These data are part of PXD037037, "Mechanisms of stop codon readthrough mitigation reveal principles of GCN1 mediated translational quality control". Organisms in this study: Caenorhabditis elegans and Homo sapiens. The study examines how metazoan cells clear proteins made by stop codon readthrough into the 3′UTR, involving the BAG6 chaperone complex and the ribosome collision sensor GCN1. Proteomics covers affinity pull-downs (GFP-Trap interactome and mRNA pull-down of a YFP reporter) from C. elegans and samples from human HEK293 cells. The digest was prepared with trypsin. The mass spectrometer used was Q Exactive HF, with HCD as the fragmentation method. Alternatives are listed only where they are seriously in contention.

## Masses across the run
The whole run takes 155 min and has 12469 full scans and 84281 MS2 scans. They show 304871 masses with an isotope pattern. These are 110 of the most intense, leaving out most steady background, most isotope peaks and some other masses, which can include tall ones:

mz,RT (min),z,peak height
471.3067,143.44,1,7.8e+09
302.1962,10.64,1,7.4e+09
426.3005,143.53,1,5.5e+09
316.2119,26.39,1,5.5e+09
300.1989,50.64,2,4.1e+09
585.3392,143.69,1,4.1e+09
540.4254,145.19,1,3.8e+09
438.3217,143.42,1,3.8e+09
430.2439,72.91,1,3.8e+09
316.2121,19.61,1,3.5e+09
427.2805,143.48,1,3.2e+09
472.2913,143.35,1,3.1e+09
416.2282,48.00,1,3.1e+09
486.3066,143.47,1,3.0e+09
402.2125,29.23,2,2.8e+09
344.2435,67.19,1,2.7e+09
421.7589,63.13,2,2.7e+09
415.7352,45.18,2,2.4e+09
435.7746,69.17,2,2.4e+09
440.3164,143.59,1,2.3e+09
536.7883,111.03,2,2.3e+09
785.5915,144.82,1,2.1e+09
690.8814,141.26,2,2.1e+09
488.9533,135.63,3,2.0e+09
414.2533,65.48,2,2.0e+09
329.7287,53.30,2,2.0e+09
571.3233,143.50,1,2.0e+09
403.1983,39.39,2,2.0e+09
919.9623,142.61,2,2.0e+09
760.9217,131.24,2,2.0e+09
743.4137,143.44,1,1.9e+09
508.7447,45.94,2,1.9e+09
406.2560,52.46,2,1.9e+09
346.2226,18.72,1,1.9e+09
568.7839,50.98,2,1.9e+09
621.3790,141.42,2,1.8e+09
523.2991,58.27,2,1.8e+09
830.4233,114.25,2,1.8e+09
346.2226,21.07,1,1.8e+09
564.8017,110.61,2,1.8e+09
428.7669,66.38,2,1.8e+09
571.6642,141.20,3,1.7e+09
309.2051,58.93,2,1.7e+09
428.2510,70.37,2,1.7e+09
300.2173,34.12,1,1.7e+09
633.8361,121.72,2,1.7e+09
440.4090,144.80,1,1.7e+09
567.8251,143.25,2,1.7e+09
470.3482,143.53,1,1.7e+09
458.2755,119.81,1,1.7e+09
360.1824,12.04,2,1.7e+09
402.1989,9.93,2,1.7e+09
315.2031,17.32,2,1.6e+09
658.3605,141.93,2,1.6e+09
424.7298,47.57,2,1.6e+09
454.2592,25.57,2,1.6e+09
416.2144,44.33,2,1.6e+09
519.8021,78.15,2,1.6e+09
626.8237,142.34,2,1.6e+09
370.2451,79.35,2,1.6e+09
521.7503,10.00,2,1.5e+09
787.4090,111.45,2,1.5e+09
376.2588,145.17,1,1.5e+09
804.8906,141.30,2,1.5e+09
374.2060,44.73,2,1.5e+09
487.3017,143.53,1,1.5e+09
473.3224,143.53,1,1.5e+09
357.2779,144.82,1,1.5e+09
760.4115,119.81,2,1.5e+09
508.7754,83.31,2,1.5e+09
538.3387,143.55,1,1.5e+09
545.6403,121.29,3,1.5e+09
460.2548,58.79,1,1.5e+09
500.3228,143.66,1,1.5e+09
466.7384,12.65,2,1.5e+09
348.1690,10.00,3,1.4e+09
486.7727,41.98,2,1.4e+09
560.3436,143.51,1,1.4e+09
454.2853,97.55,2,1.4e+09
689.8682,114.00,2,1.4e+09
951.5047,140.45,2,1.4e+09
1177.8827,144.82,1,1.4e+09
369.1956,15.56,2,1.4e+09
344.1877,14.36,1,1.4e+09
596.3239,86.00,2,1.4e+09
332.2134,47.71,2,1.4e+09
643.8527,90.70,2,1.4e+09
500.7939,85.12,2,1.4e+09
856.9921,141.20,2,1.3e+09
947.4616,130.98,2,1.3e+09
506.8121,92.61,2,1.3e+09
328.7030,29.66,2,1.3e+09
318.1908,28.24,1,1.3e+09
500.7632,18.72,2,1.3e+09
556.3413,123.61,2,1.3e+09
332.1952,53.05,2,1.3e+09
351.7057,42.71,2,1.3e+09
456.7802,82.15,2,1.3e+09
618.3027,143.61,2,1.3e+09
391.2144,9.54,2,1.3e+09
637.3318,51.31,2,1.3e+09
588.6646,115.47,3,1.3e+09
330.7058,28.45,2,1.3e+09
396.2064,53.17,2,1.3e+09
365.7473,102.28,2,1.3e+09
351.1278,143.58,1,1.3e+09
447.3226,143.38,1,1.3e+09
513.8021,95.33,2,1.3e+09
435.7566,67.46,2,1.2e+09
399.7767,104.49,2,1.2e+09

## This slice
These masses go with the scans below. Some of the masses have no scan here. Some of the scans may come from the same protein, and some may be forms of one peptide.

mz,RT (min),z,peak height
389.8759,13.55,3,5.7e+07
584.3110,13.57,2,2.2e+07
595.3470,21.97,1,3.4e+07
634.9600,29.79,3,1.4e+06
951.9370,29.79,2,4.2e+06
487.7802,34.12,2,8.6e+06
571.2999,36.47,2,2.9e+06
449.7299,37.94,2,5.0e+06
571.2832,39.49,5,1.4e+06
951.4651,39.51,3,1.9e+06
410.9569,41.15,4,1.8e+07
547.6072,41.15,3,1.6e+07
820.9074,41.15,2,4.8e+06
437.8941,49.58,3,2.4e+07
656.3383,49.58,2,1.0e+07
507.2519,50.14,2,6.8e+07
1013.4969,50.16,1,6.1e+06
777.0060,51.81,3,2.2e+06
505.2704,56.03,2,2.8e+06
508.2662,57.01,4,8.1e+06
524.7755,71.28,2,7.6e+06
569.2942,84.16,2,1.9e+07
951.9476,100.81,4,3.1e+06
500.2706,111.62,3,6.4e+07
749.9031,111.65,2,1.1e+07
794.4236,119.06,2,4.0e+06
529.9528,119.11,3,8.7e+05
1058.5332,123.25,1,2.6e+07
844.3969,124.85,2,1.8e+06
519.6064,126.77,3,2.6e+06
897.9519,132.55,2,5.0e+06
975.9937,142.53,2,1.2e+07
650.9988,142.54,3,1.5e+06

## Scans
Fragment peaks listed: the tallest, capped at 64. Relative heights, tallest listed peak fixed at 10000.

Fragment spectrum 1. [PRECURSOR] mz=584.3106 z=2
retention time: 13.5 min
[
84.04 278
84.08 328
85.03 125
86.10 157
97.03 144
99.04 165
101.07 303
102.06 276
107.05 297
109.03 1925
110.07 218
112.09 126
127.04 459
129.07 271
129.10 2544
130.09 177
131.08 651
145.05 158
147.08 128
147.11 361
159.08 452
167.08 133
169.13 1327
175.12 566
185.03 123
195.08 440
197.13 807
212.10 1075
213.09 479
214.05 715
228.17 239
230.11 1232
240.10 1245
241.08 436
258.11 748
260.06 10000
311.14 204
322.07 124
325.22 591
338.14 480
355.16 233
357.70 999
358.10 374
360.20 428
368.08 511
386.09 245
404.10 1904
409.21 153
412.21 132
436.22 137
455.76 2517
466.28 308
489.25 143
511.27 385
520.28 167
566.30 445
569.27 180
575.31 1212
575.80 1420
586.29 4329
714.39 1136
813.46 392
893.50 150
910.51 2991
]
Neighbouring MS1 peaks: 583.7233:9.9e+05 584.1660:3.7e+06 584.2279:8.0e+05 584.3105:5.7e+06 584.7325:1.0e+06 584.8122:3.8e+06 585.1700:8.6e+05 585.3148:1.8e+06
First choice: QEPVKPEQGR - 99%
Annotation:
- 175.12: y1 +R
- 360.20: y3 +QG
- 489.25: y4 +E
- 586.29: y5 +P
- 714.39: y6 +K
- 357.70: y6(2+)
- 813.46: y7 +V
- 910.51: y8 +P
- 455.76: y8(2+)
- 520.28: y9(2+) +E
- 258.11: b2 +QE
- 355.16: b3 +P
- 569.27: y5-17
- 511.27: y9-18(2+)
- 240.10: b2-18
- 241.08: b2-17
- 338.14: b3-17
- 436.22: b4-18
- 101.07: a1
- 230.11: a2
- 575.31: precursor-18(2+)
- 575.80: precursor-17(2+)
- 169.13: internal PV-28
- 197.13: internal PV
- 228.17: internal VK
- 325.22: internal PVK
- 84.04: immonium E-18
- 84.08: immonium K-17
- 102.06: immonium E
- 112.09: immonium R-17

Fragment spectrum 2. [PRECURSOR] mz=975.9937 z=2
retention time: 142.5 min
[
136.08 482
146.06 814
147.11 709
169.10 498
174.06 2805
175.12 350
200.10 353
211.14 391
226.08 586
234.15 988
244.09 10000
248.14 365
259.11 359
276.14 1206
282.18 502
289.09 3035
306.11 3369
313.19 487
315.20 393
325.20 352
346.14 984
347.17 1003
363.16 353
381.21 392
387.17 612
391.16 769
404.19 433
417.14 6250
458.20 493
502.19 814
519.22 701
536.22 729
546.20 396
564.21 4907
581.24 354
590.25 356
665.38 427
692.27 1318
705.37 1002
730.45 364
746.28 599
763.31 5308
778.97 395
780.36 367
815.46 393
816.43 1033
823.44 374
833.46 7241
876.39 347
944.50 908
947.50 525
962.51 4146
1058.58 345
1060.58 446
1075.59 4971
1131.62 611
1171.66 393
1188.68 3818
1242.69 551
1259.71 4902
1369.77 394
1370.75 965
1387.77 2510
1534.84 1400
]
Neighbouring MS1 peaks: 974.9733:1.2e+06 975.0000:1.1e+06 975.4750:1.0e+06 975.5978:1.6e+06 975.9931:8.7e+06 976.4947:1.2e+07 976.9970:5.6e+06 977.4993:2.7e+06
First choice: [Acetyl]-MDQFQALIEPARQFSK - 99%
Annotation:
- 147.11: y1 +K
- 234.15: y2 +S
- 381.21: y3 +F
- 833.46: y7
- 962.51: y8 +E
- 1075.59: y9 +I
- 1188.68: y10 +L
- 1259.71: y11 +A
- 1387.77: y12 +Q
- 1534.84: y13 +F
- 174.06: b1 +[Acetyl]-M
- 289.09: b2 +D
- 417.14: b3 +Q
- 564.21: b4 +F
- 692.27: b5 +Q
- 763.31: b6 +A
- 876.39: b7 +L
- 815.46: y7-18
- 816.43: y7-17
- 944.50: y8-18
- 1242.69: y11-17
- 1370.75: y12-17
- 823.44: y14-17(2+)
- 546.20: b4-18
- 746.28: b6-17
- 146.06: a1
- 536.22: a4
- 169.10: internal PA
- 200.10: internal QA
- 244.09: internal DQ
- 248.14: internal QF-28
- 276.14: internal QF
- 313.19: internal QAL
- 325.20: internal PAR
- 347.17: internal FQA
- 391.16: internal DQF
- 404.19: internal QFQ
- 519.22: internal DQFQ

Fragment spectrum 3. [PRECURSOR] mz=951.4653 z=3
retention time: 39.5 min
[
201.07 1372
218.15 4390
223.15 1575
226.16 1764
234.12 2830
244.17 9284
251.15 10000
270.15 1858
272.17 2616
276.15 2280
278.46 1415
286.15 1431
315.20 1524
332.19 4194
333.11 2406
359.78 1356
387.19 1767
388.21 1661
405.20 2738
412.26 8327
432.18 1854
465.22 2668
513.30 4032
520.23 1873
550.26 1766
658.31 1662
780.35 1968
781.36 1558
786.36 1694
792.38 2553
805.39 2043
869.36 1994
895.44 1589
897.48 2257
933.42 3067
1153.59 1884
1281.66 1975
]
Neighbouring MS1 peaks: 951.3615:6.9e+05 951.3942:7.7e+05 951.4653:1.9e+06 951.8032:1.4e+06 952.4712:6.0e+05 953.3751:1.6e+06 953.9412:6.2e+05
First choice: LHHQFEHLGSEQQQQQQQQTPAPK - 99%
Annotation:
- 244.17: y2 +PK
- 315.20: y3 +A
- 412.26: y4 +P
- 513.30: y5 +T
- 897.48: y8 +QQQ
- 1153.59: y10 +QQ
- 1281.66: y11 +Q
- 251.15: b2 +LH
- 388.21: b3 +H
- 792.38: b6 +QFE
- 465.22: b7(2+) +H
- 658.31: b11(2+)
- 226.16: y2-18
- 223.15: a2
- 387.19: internal LGSE

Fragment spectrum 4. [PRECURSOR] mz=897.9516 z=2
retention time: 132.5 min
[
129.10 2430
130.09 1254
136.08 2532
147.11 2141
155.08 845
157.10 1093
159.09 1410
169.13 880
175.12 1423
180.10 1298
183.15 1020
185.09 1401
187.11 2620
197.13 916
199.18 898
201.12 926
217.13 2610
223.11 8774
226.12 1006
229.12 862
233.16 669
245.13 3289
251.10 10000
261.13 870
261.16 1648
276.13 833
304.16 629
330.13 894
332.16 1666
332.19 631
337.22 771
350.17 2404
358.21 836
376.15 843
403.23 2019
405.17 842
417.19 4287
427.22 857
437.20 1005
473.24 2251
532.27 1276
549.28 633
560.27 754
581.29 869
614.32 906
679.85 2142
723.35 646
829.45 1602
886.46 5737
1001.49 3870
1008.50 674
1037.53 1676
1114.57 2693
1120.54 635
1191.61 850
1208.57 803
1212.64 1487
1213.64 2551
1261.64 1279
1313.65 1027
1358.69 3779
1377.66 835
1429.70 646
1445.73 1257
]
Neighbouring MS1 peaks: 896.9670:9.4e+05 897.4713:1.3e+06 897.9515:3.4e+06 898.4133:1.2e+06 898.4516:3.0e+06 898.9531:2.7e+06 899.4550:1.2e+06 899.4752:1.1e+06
First choice: SYVSPFLDGPSLEAANK - 99%
Annotation:
- 147.11: y1 +K
- 261.16: y2 +N
- 332.19: y3 +A
- 403.23: y4 +A
- 532.27: y5 +E
- 829.45: y8 +PSL
- 886.46: y9 +G
- 1001.49: y10 +D
- 1114.57: y11 +L
- 1261.64: y12 +F
- 1358.69: y13 +P
- 679.85: y13(2+)
- 1445.73: y14 +S
- 251.10: b2 +SY
- 350.17: b3 +V
- 437.20: b4 +S
- 129.10: y1-18
- 130.09: y1-17
- 332.16: b3-18
- 223.11: a2
- 155.08: internal GP
- 157.10: internal SP-28
- 185.09: internal SP
- 187.11: internal VS
- 201.12: internal SL
- 217.13: internal PF-28
- 229.12: internal LD
- 245.13: internal PF
- 358.21: internal PFL
- 427.22: internal PSLE
- 473.24: internal PFLD
- 136.08: immonium Y

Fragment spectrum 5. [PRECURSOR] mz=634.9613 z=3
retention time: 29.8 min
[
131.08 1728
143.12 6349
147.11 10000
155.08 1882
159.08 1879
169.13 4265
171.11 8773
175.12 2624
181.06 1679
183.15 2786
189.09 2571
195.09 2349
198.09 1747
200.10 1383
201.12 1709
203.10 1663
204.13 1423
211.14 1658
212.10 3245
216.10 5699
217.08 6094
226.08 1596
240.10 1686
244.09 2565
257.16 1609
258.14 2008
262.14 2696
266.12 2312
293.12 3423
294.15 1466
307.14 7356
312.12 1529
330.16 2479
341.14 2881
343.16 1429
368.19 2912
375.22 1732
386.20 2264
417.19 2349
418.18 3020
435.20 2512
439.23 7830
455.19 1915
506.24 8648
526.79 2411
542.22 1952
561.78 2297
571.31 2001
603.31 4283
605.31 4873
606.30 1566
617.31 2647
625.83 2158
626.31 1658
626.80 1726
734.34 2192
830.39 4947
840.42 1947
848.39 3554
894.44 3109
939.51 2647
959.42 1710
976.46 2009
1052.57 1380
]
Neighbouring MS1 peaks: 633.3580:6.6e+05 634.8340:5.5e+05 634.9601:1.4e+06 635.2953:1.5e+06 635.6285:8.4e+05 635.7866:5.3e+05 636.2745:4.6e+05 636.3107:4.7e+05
First choice: VASQPNENSQNEVAQC[Carbamidomethyl]K - 99%
Annotation:
- 147.11: y1 +K
- 307.14: y2 +C[Carbamidomethyl]
- 435.20: y3 +Q
- 506.24: y4 +A
- 605.31: y5 +V
- 734.34: y6 +E
- 848.39: y7 +N
- 976.46: y8 +Q
- 171.11: b2 +VA
- 258.14: b3 +S
- 386.20: b4 +Q
- 417.19: y3-18
- 418.18: y3-17
- 830.39: y7-18
- 959.42: y8-17
- 368.19: b4-18
- 143.12: a2
- 341.14: internal PNE
- 343.16: internal NEV
- 455.19: internal PNEN
- 542.22: internal PNENS

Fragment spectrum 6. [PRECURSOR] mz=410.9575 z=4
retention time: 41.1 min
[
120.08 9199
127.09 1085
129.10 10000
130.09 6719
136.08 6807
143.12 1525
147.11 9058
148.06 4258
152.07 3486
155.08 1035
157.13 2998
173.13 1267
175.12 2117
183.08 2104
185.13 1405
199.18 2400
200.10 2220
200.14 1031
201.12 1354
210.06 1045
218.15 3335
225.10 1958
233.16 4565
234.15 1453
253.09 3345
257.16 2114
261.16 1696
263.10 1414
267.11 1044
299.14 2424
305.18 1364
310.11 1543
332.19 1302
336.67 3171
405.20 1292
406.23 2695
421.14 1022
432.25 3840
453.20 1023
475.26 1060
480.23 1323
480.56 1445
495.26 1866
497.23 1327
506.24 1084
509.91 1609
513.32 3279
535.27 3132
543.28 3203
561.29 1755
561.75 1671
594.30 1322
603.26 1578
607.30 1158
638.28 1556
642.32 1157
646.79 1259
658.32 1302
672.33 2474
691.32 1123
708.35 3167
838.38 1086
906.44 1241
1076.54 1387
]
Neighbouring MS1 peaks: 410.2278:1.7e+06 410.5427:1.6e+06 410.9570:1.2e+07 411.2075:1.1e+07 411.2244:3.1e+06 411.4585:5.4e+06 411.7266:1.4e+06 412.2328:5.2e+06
First choice: IAQDHGISFHETSAK - 99%
Annotation:
- 147.11: y1 +K
- 218.15: y2 +A
- 305.18: y3 +S
- 406.23: y4 +T
- 535.27: y5 +E
- 672.33: y6 +H
- 336.67: y6(2+)
- 906.44: y8 +SF
- 1076.54: y10 +GI
- 607.30: y11(2+) +H
- 405.20: y11(3+)
- 509.91: y14(3+) +AQD
- 185.13: b2 +IA
- 129.10: y1-18
- 130.09: y1-17
- 200.14: y2-18
- 201.12: y2-17
- 157.13: a2
- 310.11: internal DHG
- 120.08: immonium F

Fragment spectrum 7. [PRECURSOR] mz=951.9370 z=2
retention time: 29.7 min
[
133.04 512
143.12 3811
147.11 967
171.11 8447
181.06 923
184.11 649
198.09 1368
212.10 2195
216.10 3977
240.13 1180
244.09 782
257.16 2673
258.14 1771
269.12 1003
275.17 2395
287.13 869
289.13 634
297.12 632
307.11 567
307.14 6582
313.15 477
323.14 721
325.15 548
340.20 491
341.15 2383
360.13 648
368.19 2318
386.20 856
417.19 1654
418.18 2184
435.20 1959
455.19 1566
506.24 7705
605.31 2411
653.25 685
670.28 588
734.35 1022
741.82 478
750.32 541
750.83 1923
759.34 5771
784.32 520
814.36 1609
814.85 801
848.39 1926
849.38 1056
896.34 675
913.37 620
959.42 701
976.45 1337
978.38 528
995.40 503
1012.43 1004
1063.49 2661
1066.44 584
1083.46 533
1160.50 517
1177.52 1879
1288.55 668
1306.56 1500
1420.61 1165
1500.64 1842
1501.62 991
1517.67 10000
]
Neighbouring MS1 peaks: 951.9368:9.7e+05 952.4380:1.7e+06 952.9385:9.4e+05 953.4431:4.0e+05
Same neutral mass as scan 5, in a different charge state and at about the same time. Recurring here: scan 5's y1, y2, y3, y4, y5, y6, y7 and y8.
First choice: VASQPNENSQNEVAQC[Carbamidomethyl]K - 99%
Annotation:
- 147.11: y1 +K
- 307.14: y2 +C[Carbamidomethyl]
- 435.20: y3 +Q
- 506.24: y4 +A
- 605.31: y5 +V
- 734.35: y6 +E
- 848.39: y7 +N
- 976.45: y8 +Q
- 1063.49: y9 +S
- 1177.52: y10 +N
- 1306.56: y11 +E
- 1420.61: y12 +N
- 1517.67: y13 +P
- 759.34: y13(2+)
- 171.11: b2 +VA
- 258.14: b3 +S
- 386.20: b4 +Q
- 289.13: y2-18
- 417.19: y3-18
- 418.18: y3-17
- 959.42: y8-17
- 1160.50: y10-17
- 1288.55: y11-18
- 1500.64: y13-17
- 750.32: y13-18(2+)
- 750.83: y13-17(2+)
- 814.36: y14-18(2+)
- 814.85: y14-17(2+)
- 240.13: b3-18
- 368.19: b4-18
- 143.12: a2
- 184.11: internal PN-28
- 198.09: internal SQ-18
- 212.10: internal PN
- 216.10: internal SQ
- 244.09: internal NE
- 269.12: internal ASQ-18
- 287.13: internal ASQ
- 313.15: internal SQP
- 323.14: internal PNE-18
- 341.15: internal PNE
- 455.19: internal PNEN
- 670.28: internal PNENSQ
- 133.04: immonium C(cam)

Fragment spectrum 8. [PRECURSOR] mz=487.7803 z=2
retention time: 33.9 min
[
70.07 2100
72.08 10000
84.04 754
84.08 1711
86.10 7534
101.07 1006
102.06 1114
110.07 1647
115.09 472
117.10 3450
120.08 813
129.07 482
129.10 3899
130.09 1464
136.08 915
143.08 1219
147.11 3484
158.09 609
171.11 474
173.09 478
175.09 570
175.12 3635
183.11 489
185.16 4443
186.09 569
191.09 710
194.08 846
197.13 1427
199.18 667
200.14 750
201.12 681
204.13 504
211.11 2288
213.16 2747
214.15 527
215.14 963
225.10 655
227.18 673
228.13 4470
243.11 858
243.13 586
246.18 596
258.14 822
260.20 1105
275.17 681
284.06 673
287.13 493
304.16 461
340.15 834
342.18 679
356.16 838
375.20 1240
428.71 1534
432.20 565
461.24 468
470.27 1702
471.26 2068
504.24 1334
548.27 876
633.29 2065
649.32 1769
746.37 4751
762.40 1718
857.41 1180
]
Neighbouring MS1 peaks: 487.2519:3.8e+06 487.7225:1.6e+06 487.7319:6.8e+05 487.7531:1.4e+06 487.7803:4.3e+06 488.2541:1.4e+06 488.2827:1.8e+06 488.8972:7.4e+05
First choice: VLITSGEQK - 99%
Annotation:
- 147.11: y1 +K
- 275.17: y2 +Q
- 461.24: y4 +GE
- 548.27: y5 +S
- 649.32: y6 +T
- 762.40: y7 +I
- 213.16: b2 +VL
- 129.10: y1-18
- 130.09: y1-17
- 258.14: y2-17
- 185.16: a2
- 72.08: immonium V
- 84.04: immonium E-18
- 84.08: immonium K-17
- 86.10: immonium L/I
- 101.07: immonium Q
- 102.06: immonium E
Another precursor seems to contribute: VQLEEAER (2+, m/z 487.25): y1 175.12, b2 228.13, y2 304.16, y3 375.20, y4 504.24, y5 633.29, y6 746.37

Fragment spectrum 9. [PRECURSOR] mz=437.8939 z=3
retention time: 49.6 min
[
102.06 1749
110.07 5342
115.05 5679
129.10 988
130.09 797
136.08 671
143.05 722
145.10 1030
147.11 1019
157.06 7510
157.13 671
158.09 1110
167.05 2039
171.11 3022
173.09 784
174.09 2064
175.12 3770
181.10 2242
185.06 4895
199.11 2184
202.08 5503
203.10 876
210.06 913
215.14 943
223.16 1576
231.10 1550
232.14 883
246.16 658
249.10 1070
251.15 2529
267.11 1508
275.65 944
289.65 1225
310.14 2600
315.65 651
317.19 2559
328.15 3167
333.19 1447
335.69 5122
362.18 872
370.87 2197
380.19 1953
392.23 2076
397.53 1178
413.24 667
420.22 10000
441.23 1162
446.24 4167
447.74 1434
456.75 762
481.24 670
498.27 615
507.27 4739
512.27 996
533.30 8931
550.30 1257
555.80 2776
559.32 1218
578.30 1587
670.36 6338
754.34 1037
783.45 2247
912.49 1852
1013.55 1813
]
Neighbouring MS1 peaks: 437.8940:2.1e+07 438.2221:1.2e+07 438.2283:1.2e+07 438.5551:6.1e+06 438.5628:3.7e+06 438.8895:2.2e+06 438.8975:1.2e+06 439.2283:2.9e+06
First choice: SNPTELHISTGR - 99%
Annotation:
- 175.12: y1 +R
- 232.14: y2 +G
- 333.19: y3 +T
- 420.22: y4 +S
- 533.30: y5 +I
- 670.36: y6 +H
- 335.69: y6(2+)
- 783.45: y7 +L
- 392.23: y7(2+)
- 912.49: y8 +E
- 456.75: y8(2+)
- 507.27: y9(2+) +T
- 555.80: y10(2+) +P
- 370.87: y10(3+)
- 202.08: b2 +SN
- 158.09: y1-17
- 447.74: y8-18(2+)
- 498.27: y9-18(2+)
- 185.06: b2-17
- 481.24: b9-18(2+)
- 174.09: a2
- 171.11: internal PT-28
- 181.10: internal PT-18
- 199.11: internal PT
- 203.10: internal TE-28
- 223.16: internal LH-28
- 231.10: internal TE
- 251.15: internal LH
- 310.14: internal PTE-18
- 328.15: internal PTE
- 441.23: internal PTEL
- 578.30: internal PTELH
- 102.06: immonium E
- 110.07: immonium H
Another precursor seems to contribute: EHLSSEALEAAR (3+, m/z 438.22): y2 246.16, b2 267.11, y3 317.19, b3 380.19, y4 446.24, y5 559.32, b7 754.34

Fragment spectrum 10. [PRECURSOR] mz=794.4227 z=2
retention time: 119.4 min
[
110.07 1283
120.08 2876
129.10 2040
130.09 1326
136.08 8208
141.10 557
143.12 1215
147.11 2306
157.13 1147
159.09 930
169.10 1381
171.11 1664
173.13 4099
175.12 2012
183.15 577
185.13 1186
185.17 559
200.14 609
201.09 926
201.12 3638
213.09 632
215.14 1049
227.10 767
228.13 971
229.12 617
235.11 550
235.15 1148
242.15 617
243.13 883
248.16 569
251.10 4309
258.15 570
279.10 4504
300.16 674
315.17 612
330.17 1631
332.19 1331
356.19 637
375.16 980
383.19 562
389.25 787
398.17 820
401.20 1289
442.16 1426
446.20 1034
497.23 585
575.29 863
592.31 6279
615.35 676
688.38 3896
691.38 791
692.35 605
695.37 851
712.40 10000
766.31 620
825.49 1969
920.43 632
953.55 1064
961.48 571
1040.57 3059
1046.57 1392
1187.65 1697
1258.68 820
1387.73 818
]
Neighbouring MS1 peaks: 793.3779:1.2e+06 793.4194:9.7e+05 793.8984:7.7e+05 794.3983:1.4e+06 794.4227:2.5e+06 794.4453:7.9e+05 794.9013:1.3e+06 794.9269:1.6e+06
First choice: TVEAFSQLPPETLR - 99%
Annotation:
- 175.12: y1 +R
- 389.25: y3 +TL
- 615.35: y5 +PE
- 712.40: y6 +P
- 825.49: y7 +L
- 953.55: y8 +Q
- 1040.57: y9 +S
- 1187.65: y10 +F
- 1258.68: y11 +A
- 1387.73: y12 +E
- 201.12: b2 +TV
- 330.17: b3 +E
- 401.20: b4 +A
- 695.37: y6-17
- 383.19: b4-18
- 173.13: a2
- 300.16: internal VEA
- 120.08: immonium F
Another precursor seems to contribute: DYYVGGLQVPYNAK (2+, m/z 793.90): y1 147.11, b2 279.10, y3 332.19, b3 442.16, y5 592.31, y6 691.38, y10 1046.57

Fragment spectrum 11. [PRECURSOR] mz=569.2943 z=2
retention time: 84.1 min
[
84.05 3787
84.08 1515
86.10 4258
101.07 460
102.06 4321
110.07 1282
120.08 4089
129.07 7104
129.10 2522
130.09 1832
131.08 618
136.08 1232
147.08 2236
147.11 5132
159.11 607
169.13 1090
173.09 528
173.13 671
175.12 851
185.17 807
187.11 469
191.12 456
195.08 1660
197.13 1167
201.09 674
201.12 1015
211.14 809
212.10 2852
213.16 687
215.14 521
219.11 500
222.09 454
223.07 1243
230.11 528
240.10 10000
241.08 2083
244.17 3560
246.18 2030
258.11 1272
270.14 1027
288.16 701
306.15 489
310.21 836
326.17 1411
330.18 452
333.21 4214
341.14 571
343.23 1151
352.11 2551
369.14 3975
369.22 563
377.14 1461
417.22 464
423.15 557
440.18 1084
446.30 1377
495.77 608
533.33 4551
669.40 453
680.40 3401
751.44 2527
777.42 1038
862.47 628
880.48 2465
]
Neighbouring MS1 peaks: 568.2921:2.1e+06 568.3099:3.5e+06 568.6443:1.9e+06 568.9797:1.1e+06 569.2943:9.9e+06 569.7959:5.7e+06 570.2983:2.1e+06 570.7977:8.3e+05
First choice: EQEAFSLSVK - 99%
Annotation:
- 147.11: y1 +K
- 246.18: y2 +V
- 333.21: y3 +S
- 446.30: y4 +L
- 533.33: y5 +S
- 680.40: y6 +F
- 751.44: y7 +A
- 880.48: y8 +E
- 258.11: b2 +EQ
- 129.10: y1-18
- 130.09: y1-17
- 862.47: y8-18
- 495.77: y9-18(2+)
- 240.10: b2-18
- 241.08: b2-17
- 369.14: b3-18
- 440.18: b4-18
- 102.06: a1
- 230.11: a2
- 159.11: internal SV-28
- 173.09: internal EA-28
- 173.13: internal SL-28
- 187.11: internal SV
- 191.12: internal AF-28
- 201.09: internal EA
- 201.12: internal SL
- 219.11: internal AF
- 306.15: internal AFS
- 84.05: immonium E-18
- 84.08: immonium K-17
- 86.10: immonium L/I
- 101.07: immonium Q
- 120.08: immonium F

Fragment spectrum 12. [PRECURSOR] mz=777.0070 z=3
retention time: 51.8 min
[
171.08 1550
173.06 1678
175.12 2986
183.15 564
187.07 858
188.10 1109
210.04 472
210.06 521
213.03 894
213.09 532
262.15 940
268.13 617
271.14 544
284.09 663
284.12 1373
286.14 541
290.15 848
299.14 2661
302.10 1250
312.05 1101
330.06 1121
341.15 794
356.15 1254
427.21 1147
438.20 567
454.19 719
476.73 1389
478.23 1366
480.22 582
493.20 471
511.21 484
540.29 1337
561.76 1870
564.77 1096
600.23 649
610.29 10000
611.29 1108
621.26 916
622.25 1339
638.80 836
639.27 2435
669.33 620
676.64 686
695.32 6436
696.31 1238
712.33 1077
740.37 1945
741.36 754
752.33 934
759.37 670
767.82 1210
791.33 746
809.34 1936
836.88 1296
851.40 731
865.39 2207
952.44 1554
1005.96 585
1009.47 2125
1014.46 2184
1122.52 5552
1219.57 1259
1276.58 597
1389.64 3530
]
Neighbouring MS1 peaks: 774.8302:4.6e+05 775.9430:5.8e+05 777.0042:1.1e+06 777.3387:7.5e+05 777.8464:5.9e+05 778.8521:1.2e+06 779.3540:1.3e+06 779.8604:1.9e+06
First choice: DGEP[Oxidation]GQGPGEP[Oxidation]GPP[Oxidation]GPDAELHDR - 70%
Annotation:
- 175.12: y1 +R
- 290.15: y2 +D
- 427.21: y3 +H
- 540.29: y4 +L
- 669.33: y5 +E
- 740.37: y6 +A
- 952.44: y8 +PD
- 476.73: y8(2+)
- 1009.47: y9 +G
- 1122.52: y10 +P[Oxidation]
- 561.76: y10(2+)
- 1219.57: y11 +P
- 610.29: y11(2+)
- 1276.58: y12 +G
- 638.80: y12(2+)
- 1389.64: y13 +P[Oxidation]
- 695.32: y13(2+)
- 836.88: y16(2+) +PGE
- 865.39: y17(2+) +G
- 1014.46: y20(2+) +P[Oxidation]GQ
- 676.64: y20(3+)
- 173.06: b2 +DG
- 302.10: b3 +E
- 600.23: b6 +P[Oxidation]GQ
- 1005.96: y20-17(2+)
- 284.09: b3-18
- 171.08: internal P[Oxidation]G
- 187.07: internal GE
- 213.09: internal PD
- 268.13: internal P[Oxidation]GP
- 284.12: internal PGE
- 299.14: internal P[Oxidation]GQ
- 341.15: internal GPGE
- 356.15: internal P[Oxidation]GQG
- 438.20: internal P[Oxidation]GPP[Oxidation]G
- 454.19: internal PGEP[Oxidation]G

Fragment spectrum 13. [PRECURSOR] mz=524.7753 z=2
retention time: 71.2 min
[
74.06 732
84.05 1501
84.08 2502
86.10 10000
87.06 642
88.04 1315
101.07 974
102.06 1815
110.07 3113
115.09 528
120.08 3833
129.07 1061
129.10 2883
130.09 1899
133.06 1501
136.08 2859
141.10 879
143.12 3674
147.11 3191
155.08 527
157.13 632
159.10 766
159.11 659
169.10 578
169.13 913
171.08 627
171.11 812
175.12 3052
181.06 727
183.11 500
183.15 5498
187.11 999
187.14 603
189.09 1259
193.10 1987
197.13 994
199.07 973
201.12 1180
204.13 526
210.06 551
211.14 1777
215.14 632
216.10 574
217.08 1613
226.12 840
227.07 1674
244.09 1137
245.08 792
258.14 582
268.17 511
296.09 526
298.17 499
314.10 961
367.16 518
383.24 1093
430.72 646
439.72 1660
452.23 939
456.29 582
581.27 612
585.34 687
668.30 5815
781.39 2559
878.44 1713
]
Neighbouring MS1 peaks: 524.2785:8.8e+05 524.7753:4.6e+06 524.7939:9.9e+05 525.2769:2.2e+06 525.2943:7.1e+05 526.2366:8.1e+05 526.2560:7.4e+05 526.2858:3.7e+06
First choice: GLPLSEYNR - 90%
Annotation:
- 175.12: y1 +R
- 452.23: y3 +YN
- 581.27: y4 +E
- 668.30: y5 +S
- 781.39: y6 +L
- 878.44: y7 +P
- 439.72: y7(2+)
- 171.11: b2 +GL
- 268.17: b3 +P
- 430.72: y7-18(2+)
- 143.12: a2
- 298.17: internal PLS
- 84.05: immonium E-18
- 86.10: immonium L/I
- 87.06: immonium N
- 102.06: immonium E
- 136.08: immonium Y

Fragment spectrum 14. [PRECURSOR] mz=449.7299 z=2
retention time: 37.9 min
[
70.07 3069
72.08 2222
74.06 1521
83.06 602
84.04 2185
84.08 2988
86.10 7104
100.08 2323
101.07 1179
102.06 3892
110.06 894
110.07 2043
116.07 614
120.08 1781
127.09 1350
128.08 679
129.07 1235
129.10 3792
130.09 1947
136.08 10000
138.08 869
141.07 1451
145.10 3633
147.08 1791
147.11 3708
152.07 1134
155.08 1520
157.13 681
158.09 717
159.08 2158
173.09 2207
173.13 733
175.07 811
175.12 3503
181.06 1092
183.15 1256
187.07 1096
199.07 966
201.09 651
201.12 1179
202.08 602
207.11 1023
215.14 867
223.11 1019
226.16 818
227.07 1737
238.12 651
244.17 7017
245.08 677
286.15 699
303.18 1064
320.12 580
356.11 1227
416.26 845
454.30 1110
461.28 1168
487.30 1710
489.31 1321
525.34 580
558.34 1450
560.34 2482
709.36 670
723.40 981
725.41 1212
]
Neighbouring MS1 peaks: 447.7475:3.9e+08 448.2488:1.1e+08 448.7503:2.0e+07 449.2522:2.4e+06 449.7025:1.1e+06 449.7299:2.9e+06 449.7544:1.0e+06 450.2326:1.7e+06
First choice: EDEAPLPK - 98%
Annotation:
- 147.11: y1 +K
- 244.17: y2 +P
- 454.30: y4 +PL
- 525.34: y5 +A
- 245.08: b2 +ED
- 129.10: y1-18
- 130.09: y1-17
- 226.16: y2-18
- 227.07: b2-18
- 356.11: b3-18
- 102.06: a1
- 70.07: immonium P
- 84.04: immonium E-18
- 84.08: immonium K-17
- 86.10: immonium L/I

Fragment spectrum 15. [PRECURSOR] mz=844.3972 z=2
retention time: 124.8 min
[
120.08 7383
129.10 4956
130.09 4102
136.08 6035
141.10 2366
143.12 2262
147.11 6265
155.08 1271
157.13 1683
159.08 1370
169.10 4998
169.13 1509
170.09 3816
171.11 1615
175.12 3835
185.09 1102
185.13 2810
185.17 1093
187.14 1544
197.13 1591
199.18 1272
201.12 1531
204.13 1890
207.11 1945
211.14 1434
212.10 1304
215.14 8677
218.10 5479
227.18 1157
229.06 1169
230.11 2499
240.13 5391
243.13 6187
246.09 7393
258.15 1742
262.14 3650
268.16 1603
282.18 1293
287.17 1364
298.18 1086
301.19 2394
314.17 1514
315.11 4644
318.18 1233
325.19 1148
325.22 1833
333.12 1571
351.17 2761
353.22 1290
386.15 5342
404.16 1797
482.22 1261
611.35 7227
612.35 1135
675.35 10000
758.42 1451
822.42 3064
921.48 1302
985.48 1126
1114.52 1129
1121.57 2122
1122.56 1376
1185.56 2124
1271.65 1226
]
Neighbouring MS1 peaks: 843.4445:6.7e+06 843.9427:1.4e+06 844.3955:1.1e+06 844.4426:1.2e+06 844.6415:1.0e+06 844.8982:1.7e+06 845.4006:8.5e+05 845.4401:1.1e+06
First choice: NMSAVAEYFPGGIM[Oxidation]GK - 99%
Annotation:
- 147.11: y1 +K
- 204.13: y2 +G
- 351.17: y3 +M[Oxidation]
- 675.35: y7
- 822.42: y8 +F
- 985.48: y9 +Y
- 1114.52: y10 +E
- 1185.56: y11 +A
- 246.09: b2 +NM
- 333.12: b3 +S
- 404.16: b4 +A
- 129.10: y1-18
- 130.09: y1-17
- 287.17: y3-64
- 611.35: y7-64
- 758.42: y8-64
- 229.06: b2-17
- 315.11: b3-18
- 386.15: b4-18
- 218.10: a2
- 143.12: internal AV-28
- 155.08: internal PG
- 159.08: internal SA
- 171.11: internal AV
- 212.10: internal PGG
- 240.13: internal SAV-18
- 258.15: internal SAV
- 325.19: internal PGGI
- 120.08: immonium F
- 136.08: immonium Y

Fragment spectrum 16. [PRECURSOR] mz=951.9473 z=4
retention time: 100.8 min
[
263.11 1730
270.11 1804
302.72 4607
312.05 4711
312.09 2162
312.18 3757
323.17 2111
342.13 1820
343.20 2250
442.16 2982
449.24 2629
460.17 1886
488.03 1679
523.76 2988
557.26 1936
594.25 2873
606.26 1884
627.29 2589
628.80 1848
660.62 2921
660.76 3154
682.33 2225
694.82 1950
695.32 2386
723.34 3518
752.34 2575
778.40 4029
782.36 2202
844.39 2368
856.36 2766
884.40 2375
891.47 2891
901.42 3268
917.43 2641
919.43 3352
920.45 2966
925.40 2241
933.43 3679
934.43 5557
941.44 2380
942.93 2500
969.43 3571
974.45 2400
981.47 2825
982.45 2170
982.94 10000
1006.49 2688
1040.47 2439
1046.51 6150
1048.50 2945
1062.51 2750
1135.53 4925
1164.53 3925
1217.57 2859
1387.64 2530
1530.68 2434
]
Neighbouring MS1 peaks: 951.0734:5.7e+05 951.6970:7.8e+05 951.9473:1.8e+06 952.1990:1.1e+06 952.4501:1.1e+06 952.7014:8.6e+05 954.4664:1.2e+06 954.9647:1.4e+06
First choice: ALQEGEISPARDDEITNPDESSSQVEDLSELHHR isolated at M+1 - 75% or ALQEGEISPARDDEITN[Deamidated]PDESSSQVEDLSELHHR - 10%
Deamidation and a 13C precursor both add about 1 Da.
Annotation for the leading candidate:
- 312.18: y2 +HR
- 449.24: y3 +H
- 778.40: y6 +SEL
- 891.47: y7 +L
- 1006.49: y8 +D
- 1135.53: y9 +E
- 934.43: y16(2+)
- 982.94: y17(2+) +P
- 1164.53: y31(3+)
- 920.45: b17(2+)
- 1217.57: y10-17
- 925.40: y16-18(2+)
- 974.45: y17-17(2+)
- 342.13: internal PDE

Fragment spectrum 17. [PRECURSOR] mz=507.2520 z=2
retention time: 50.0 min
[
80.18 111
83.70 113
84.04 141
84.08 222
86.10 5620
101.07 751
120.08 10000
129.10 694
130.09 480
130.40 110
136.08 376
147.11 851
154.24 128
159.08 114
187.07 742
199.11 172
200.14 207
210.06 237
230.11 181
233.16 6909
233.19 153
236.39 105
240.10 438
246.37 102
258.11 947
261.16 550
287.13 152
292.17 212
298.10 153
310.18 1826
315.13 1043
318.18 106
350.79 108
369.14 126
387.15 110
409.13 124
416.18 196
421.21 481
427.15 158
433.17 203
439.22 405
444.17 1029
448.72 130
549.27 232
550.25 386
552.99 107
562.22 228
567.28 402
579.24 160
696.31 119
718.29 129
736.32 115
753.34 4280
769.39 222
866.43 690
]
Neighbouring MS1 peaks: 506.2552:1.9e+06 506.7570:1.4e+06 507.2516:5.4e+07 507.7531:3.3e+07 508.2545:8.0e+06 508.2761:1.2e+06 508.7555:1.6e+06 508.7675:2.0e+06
First choice: FIGEQEYK - 99%
Annotation:
- 147.11: y1 +K
- 310.18: y2 +Y
- 439.22: y3 +E
- 567.28: y4 +Q
- 696.31: y5 +E
- 753.34: y6 +G
- 866.43: y7 +I
- 261.16: b2 +FI
- 318.18: b3 +G
- 129.10: y1-18
- 130.09: y1-17
- 292.17: y2-18
- 549.27: y4-18
- 550.25: y4-17
- 736.32: y6-17
- 233.16: a2
- 159.08: internal GE-28
- 187.07: internal GE
- 230.11: internal EQ-28
- 240.10: internal EQ-18
- 258.11: internal EQ
- 315.13: internal GEQ
- 387.15: internal EQE
- 444.17: internal GEQE
- 84.04: immonium E-18
- 84.08: immonium K-17
- 86.10: immonium L/I
- 101.07: immonium Q
- 120.08: immonium F
- 136.08: immonium Y

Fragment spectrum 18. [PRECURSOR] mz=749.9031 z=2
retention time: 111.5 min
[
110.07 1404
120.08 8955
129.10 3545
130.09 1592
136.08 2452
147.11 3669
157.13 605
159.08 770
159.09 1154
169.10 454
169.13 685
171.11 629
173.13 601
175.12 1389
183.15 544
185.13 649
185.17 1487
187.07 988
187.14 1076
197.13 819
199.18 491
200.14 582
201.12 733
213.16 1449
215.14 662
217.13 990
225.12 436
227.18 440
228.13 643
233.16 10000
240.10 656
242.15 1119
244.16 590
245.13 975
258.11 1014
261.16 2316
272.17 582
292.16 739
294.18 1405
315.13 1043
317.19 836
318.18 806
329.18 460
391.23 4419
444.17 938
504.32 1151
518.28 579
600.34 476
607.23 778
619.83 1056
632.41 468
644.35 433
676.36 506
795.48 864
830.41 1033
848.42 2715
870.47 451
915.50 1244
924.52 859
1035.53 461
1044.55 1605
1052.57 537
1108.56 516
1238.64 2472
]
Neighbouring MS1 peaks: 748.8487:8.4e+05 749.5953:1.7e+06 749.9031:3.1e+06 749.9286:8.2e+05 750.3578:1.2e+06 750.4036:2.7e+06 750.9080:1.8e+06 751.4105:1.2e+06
Against scan 17, the neutral mass is about 485.30 Da heavier. Shared peaks include that scan's b2, b3 and y1. Moved by the same mass: scan 17's y2 to 795.48 (y6 here), y3 to 924.52 (y7 here), y4 to 1052.57 (y8 here), y6 to 1238.64 (y10 here).
First choice: FIGEQEYKLPFK - 99%
Annotation:
- 147.11: y1 +K
- 294.18: y2 +F
- 391.23: y3 +P
- 504.32: y4 +L
- 632.41: y5 +K
- 795.48: y6 +Y
- 924.52: y7 +E
- 1052.57: y8 +Q
- 1238.64: y10 +GE
- 619.83: y10(2+)
- 676.36: y11(2+) +I
- 261.16: b2 +FI
- 318.18: b3 +G
- 129.10: y1-18
- 130.09: y1-17
- 518.28: y8-17(2+)
- 233.16: a2
- 159.08: internal GE-28
- 171.11: internal IG
- 187.07: internal GE
- 217.13: internal PF-28
- 240.10: internal EQ-18
- 245.13: internal PF
- 258.11: internal EQ
- 292.16: internal YK
- 315.13: internal GEQ
- 444.17: internal GEQE
- 120.08: immonium F
- 136.08: immonium Y

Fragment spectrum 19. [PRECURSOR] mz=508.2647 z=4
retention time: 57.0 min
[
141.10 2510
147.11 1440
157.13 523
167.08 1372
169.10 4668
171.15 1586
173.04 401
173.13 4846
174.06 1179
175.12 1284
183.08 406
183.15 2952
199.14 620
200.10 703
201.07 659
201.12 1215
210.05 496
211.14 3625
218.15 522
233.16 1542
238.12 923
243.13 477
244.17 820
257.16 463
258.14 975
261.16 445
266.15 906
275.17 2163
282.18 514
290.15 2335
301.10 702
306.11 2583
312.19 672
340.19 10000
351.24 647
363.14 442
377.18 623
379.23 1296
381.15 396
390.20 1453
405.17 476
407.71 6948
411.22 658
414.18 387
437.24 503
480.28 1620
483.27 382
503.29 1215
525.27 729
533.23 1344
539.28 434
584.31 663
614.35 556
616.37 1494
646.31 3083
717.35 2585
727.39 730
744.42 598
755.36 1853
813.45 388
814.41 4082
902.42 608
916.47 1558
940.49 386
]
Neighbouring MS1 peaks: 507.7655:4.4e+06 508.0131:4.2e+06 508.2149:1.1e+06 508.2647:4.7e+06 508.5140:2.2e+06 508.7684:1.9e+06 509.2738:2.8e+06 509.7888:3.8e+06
First choice: VVENHYPHLNELTAHQK isolated at M+1 - 80%
Annotation:
- 147.11: y1 +K
- 275.17: y2 +Q
- 483.27: y4 +AH
- 584.31: y5 +T
- 940.49: y8 +NEL
- 199.14: b2 +VV
- 290.15: b5(2+) +ENH
- 257.16: y2-18
- 258.14: y2-17
- 717.35: y12-17(2+)
- 171.15: a2

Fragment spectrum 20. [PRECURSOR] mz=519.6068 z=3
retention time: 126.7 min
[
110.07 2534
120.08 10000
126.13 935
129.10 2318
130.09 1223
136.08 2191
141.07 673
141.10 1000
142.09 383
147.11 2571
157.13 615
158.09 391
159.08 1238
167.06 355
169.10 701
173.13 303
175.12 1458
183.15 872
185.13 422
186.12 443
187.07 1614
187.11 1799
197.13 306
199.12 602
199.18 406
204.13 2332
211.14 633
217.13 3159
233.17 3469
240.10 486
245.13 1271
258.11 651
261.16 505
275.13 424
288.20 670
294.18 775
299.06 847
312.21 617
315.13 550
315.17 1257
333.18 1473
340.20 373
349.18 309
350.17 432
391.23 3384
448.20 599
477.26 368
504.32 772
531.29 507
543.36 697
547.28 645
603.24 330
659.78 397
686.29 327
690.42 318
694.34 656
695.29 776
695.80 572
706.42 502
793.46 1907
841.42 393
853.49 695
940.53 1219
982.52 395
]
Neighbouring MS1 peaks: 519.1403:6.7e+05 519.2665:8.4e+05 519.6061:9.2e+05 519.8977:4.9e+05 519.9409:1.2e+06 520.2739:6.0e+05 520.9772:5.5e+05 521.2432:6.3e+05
Relative to scan 18, the neutral mass is about 58.01 Da heavier. The peaks in common include scan 18's b2, y1, y2, y3 and y4. Shifted by that mass: that scan's y5 to 690.42, y6 to 853.49.
First choice: FIGEQEYK[Carboxymethyl]LPFK - 75%
Annotation:
- 147.11: y1 +K
- 294.18: y2 +F
- 391.23: y3 +P
- 504.32: y4 +L
- 690.42: y5 +K[Carboxymethyl]
- 853.49: y6 +Y
- 261.16: b2 +FI
- 129.10: y1-18
- 130.09: y1-17
- 547.28: y8-17(2+)
- 233.17: a2
- 315.13: internal GEQ
- 120.08: immonium F
- 136.08: immonium Y

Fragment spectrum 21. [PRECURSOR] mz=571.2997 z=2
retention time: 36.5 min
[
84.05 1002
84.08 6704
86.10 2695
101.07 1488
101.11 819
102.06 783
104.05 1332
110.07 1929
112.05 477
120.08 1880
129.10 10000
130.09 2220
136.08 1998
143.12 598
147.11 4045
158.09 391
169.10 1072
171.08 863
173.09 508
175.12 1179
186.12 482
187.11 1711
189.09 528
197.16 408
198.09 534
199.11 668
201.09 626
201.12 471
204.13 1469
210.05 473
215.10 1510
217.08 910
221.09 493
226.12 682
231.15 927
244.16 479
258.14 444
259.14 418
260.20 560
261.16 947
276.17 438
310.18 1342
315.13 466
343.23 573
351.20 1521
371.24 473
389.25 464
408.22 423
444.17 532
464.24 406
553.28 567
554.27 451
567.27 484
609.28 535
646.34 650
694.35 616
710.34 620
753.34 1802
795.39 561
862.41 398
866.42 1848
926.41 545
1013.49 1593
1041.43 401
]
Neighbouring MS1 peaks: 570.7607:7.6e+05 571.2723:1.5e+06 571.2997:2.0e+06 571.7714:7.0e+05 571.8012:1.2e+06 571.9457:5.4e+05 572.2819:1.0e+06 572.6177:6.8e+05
Against scan 17, this peptide measures about 128.10 Da heavier. Recurring here: that scan's y1, y2, y4, y6 and y7. Shifted by that mass: scan 17's b2 to 389.25 (b3 here).
First choice: KFIGEQEYK - 99%
Annotation:
- 147.11: y1 +K
- 310.18: y2 +Y
- 567.27: y4 +QE
- 753.34: y6 +GE
- 866.42: y7 +I
- 1013.49: y8 +F
- 276.17: b2 +KF
- 389.25: b3 +I
- 129.10: y1-18
- 130.09: y1-17
- 259.14: b2-17
- 371.24: b3-18
- 101.11: a1
- 315.13: internal GEQ
- 444.17: internal GEQE
- 84.05: immonium E-18
- 84.08: immonium K-17
- 86.10: immonium L/I
- 101.07: immonium Q
- 102.06: immonium E
- 120.08: immonium F
- 136.08: immonium Y

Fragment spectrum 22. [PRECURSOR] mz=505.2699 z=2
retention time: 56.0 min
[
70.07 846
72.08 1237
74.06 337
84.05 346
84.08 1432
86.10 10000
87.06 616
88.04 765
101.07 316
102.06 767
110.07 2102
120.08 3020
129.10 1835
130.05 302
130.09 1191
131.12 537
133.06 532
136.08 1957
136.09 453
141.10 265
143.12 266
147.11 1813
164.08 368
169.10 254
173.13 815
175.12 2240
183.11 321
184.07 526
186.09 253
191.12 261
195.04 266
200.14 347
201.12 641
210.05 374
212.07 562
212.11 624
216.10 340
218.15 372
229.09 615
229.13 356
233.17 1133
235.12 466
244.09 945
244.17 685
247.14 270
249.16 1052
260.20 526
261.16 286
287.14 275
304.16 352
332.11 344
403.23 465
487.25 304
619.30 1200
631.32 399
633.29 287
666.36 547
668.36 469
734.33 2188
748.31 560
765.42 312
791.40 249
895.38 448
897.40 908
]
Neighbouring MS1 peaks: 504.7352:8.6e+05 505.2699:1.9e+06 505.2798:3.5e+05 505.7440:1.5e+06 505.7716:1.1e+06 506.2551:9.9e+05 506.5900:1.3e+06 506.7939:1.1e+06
First choice: NNLSSAYLK - 95%
Annotation:
- 147.11: y1 +K
- 260.20: y2 +L
- 668.36: y6
- 229.09: b2 +NN
- 129.10: y1-18
- 130.09: y1-17
- 212.07: b2-17
- 87.06: a1
- 84.08: immonium K-17
- 86.10: immonium L/I
- 136.08: immonium Y

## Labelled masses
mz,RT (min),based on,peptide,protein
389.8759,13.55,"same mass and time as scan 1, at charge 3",QEPVKPEQGR,rho-1
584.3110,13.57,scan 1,QEPVKPEQGR,rho-1
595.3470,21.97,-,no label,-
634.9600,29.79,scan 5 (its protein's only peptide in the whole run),VASQPNENSQNEVAQC[Carbamidomethyl]K,C08F11.12 (or a close relative) (rests on one peptide)
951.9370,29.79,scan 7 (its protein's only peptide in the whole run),VASQPNENSQNEVAQC[Carbamidomethyl]K,C08F11.12 (or a close relative) (rests on one peptide)
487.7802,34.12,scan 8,VLITSGEQK,hrpk-1
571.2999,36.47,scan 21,KFIGEQEYK,lec-5
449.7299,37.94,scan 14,EDEAPLPK,klc-2
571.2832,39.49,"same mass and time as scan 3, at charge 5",LHHQFEHLGSEQQQQQQQQTPAPK,mex-1
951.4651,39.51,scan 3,LHHQFEHLGSEQQQQQQQQTPAPK,mex-1
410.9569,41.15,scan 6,IAQDHGISFHETSAK,rab-10
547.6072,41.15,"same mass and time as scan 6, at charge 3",IAQDHGISFHETSAK,rab-10
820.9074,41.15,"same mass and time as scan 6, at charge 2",IAQDHGISFHETSAK,rab-10
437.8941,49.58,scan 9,SNPTELHISTGR,Major sperm protein (Q22694)
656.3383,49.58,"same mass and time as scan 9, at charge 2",SNPTELHISTGR,Major sperm protein (Q22694)
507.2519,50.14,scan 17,FIGEQEYK,lec-5
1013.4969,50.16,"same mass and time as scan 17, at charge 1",FIGEQEYK,lec-5
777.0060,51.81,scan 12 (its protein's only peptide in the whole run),DGEP[Oxidation]GQGPGEP[Oxidation]GPP[Oxidation]GPDAELHDR (uncertain),"col-48, if the peptide is right (rests on one peptide)"
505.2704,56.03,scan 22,NNLSSAYLK,klc-2
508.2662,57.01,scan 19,VVENHYPHLNELTAHQK isolated at M+1 (uncertain),"cgr-1, if the peptide is right"
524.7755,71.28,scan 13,GLPLSEYNR,mex-1
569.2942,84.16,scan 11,EQEAFSLSVK,Major sperm protein (Q22694)
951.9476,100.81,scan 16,ALQEGEISPARDDEITNPDESSSQVEDLSELHHR isolated at M+1 (uncertain),mex-1
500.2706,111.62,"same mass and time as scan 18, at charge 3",FIGEQEYKLPFK,lec-5
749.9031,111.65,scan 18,FIGEQEYKLPFK,lec-5
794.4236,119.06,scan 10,TVEAFSQLPPETLR,ech-4
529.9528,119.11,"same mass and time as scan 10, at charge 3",TVEAFSQLPPETLR,ech-4
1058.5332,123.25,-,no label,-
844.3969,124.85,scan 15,NMSAVAEYFPGGIM[Oxidation]GK,cgr-1
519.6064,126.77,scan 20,FIGEQEYK[Carboxymethyl]LPFK (uncertain),"lec-5, if the peptide is right"
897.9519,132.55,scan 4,SYVSPFLDGPSLEAANK,gyf-1
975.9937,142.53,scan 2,[Acetyl]-MDQFQALIEPARQFSK,sec-61.G
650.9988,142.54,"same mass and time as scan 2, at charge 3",[Acetyl]-MDQFQALIEPARQFSK,sec-61.G

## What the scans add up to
- Scans 3, 13 and 16: 3 peptides of C3H1-type domain-containing protein (mex-1, A0A8S4QD38). These scans cover residues 211-253 and 288-311 of its 497 residues.
- Scans 9 and 11: 2 peptides of Major sperm protein (CELE_T23F11.2, Q22694). These scans cover residues 7-18 and 108-117 of its 253 residues.
- Scans 14 and 22: 2 peptides of Kinesin light chain (klc-2, P46822). These scans cover residues 43-50 and 378-386 of its 540 residues.
- Scans 17, 18 and 21: 3 peptides of Galectin (lec-5, G5EFI4). These scans cover residues 31-43 of its 314 residues. Scan 20 may belong here too.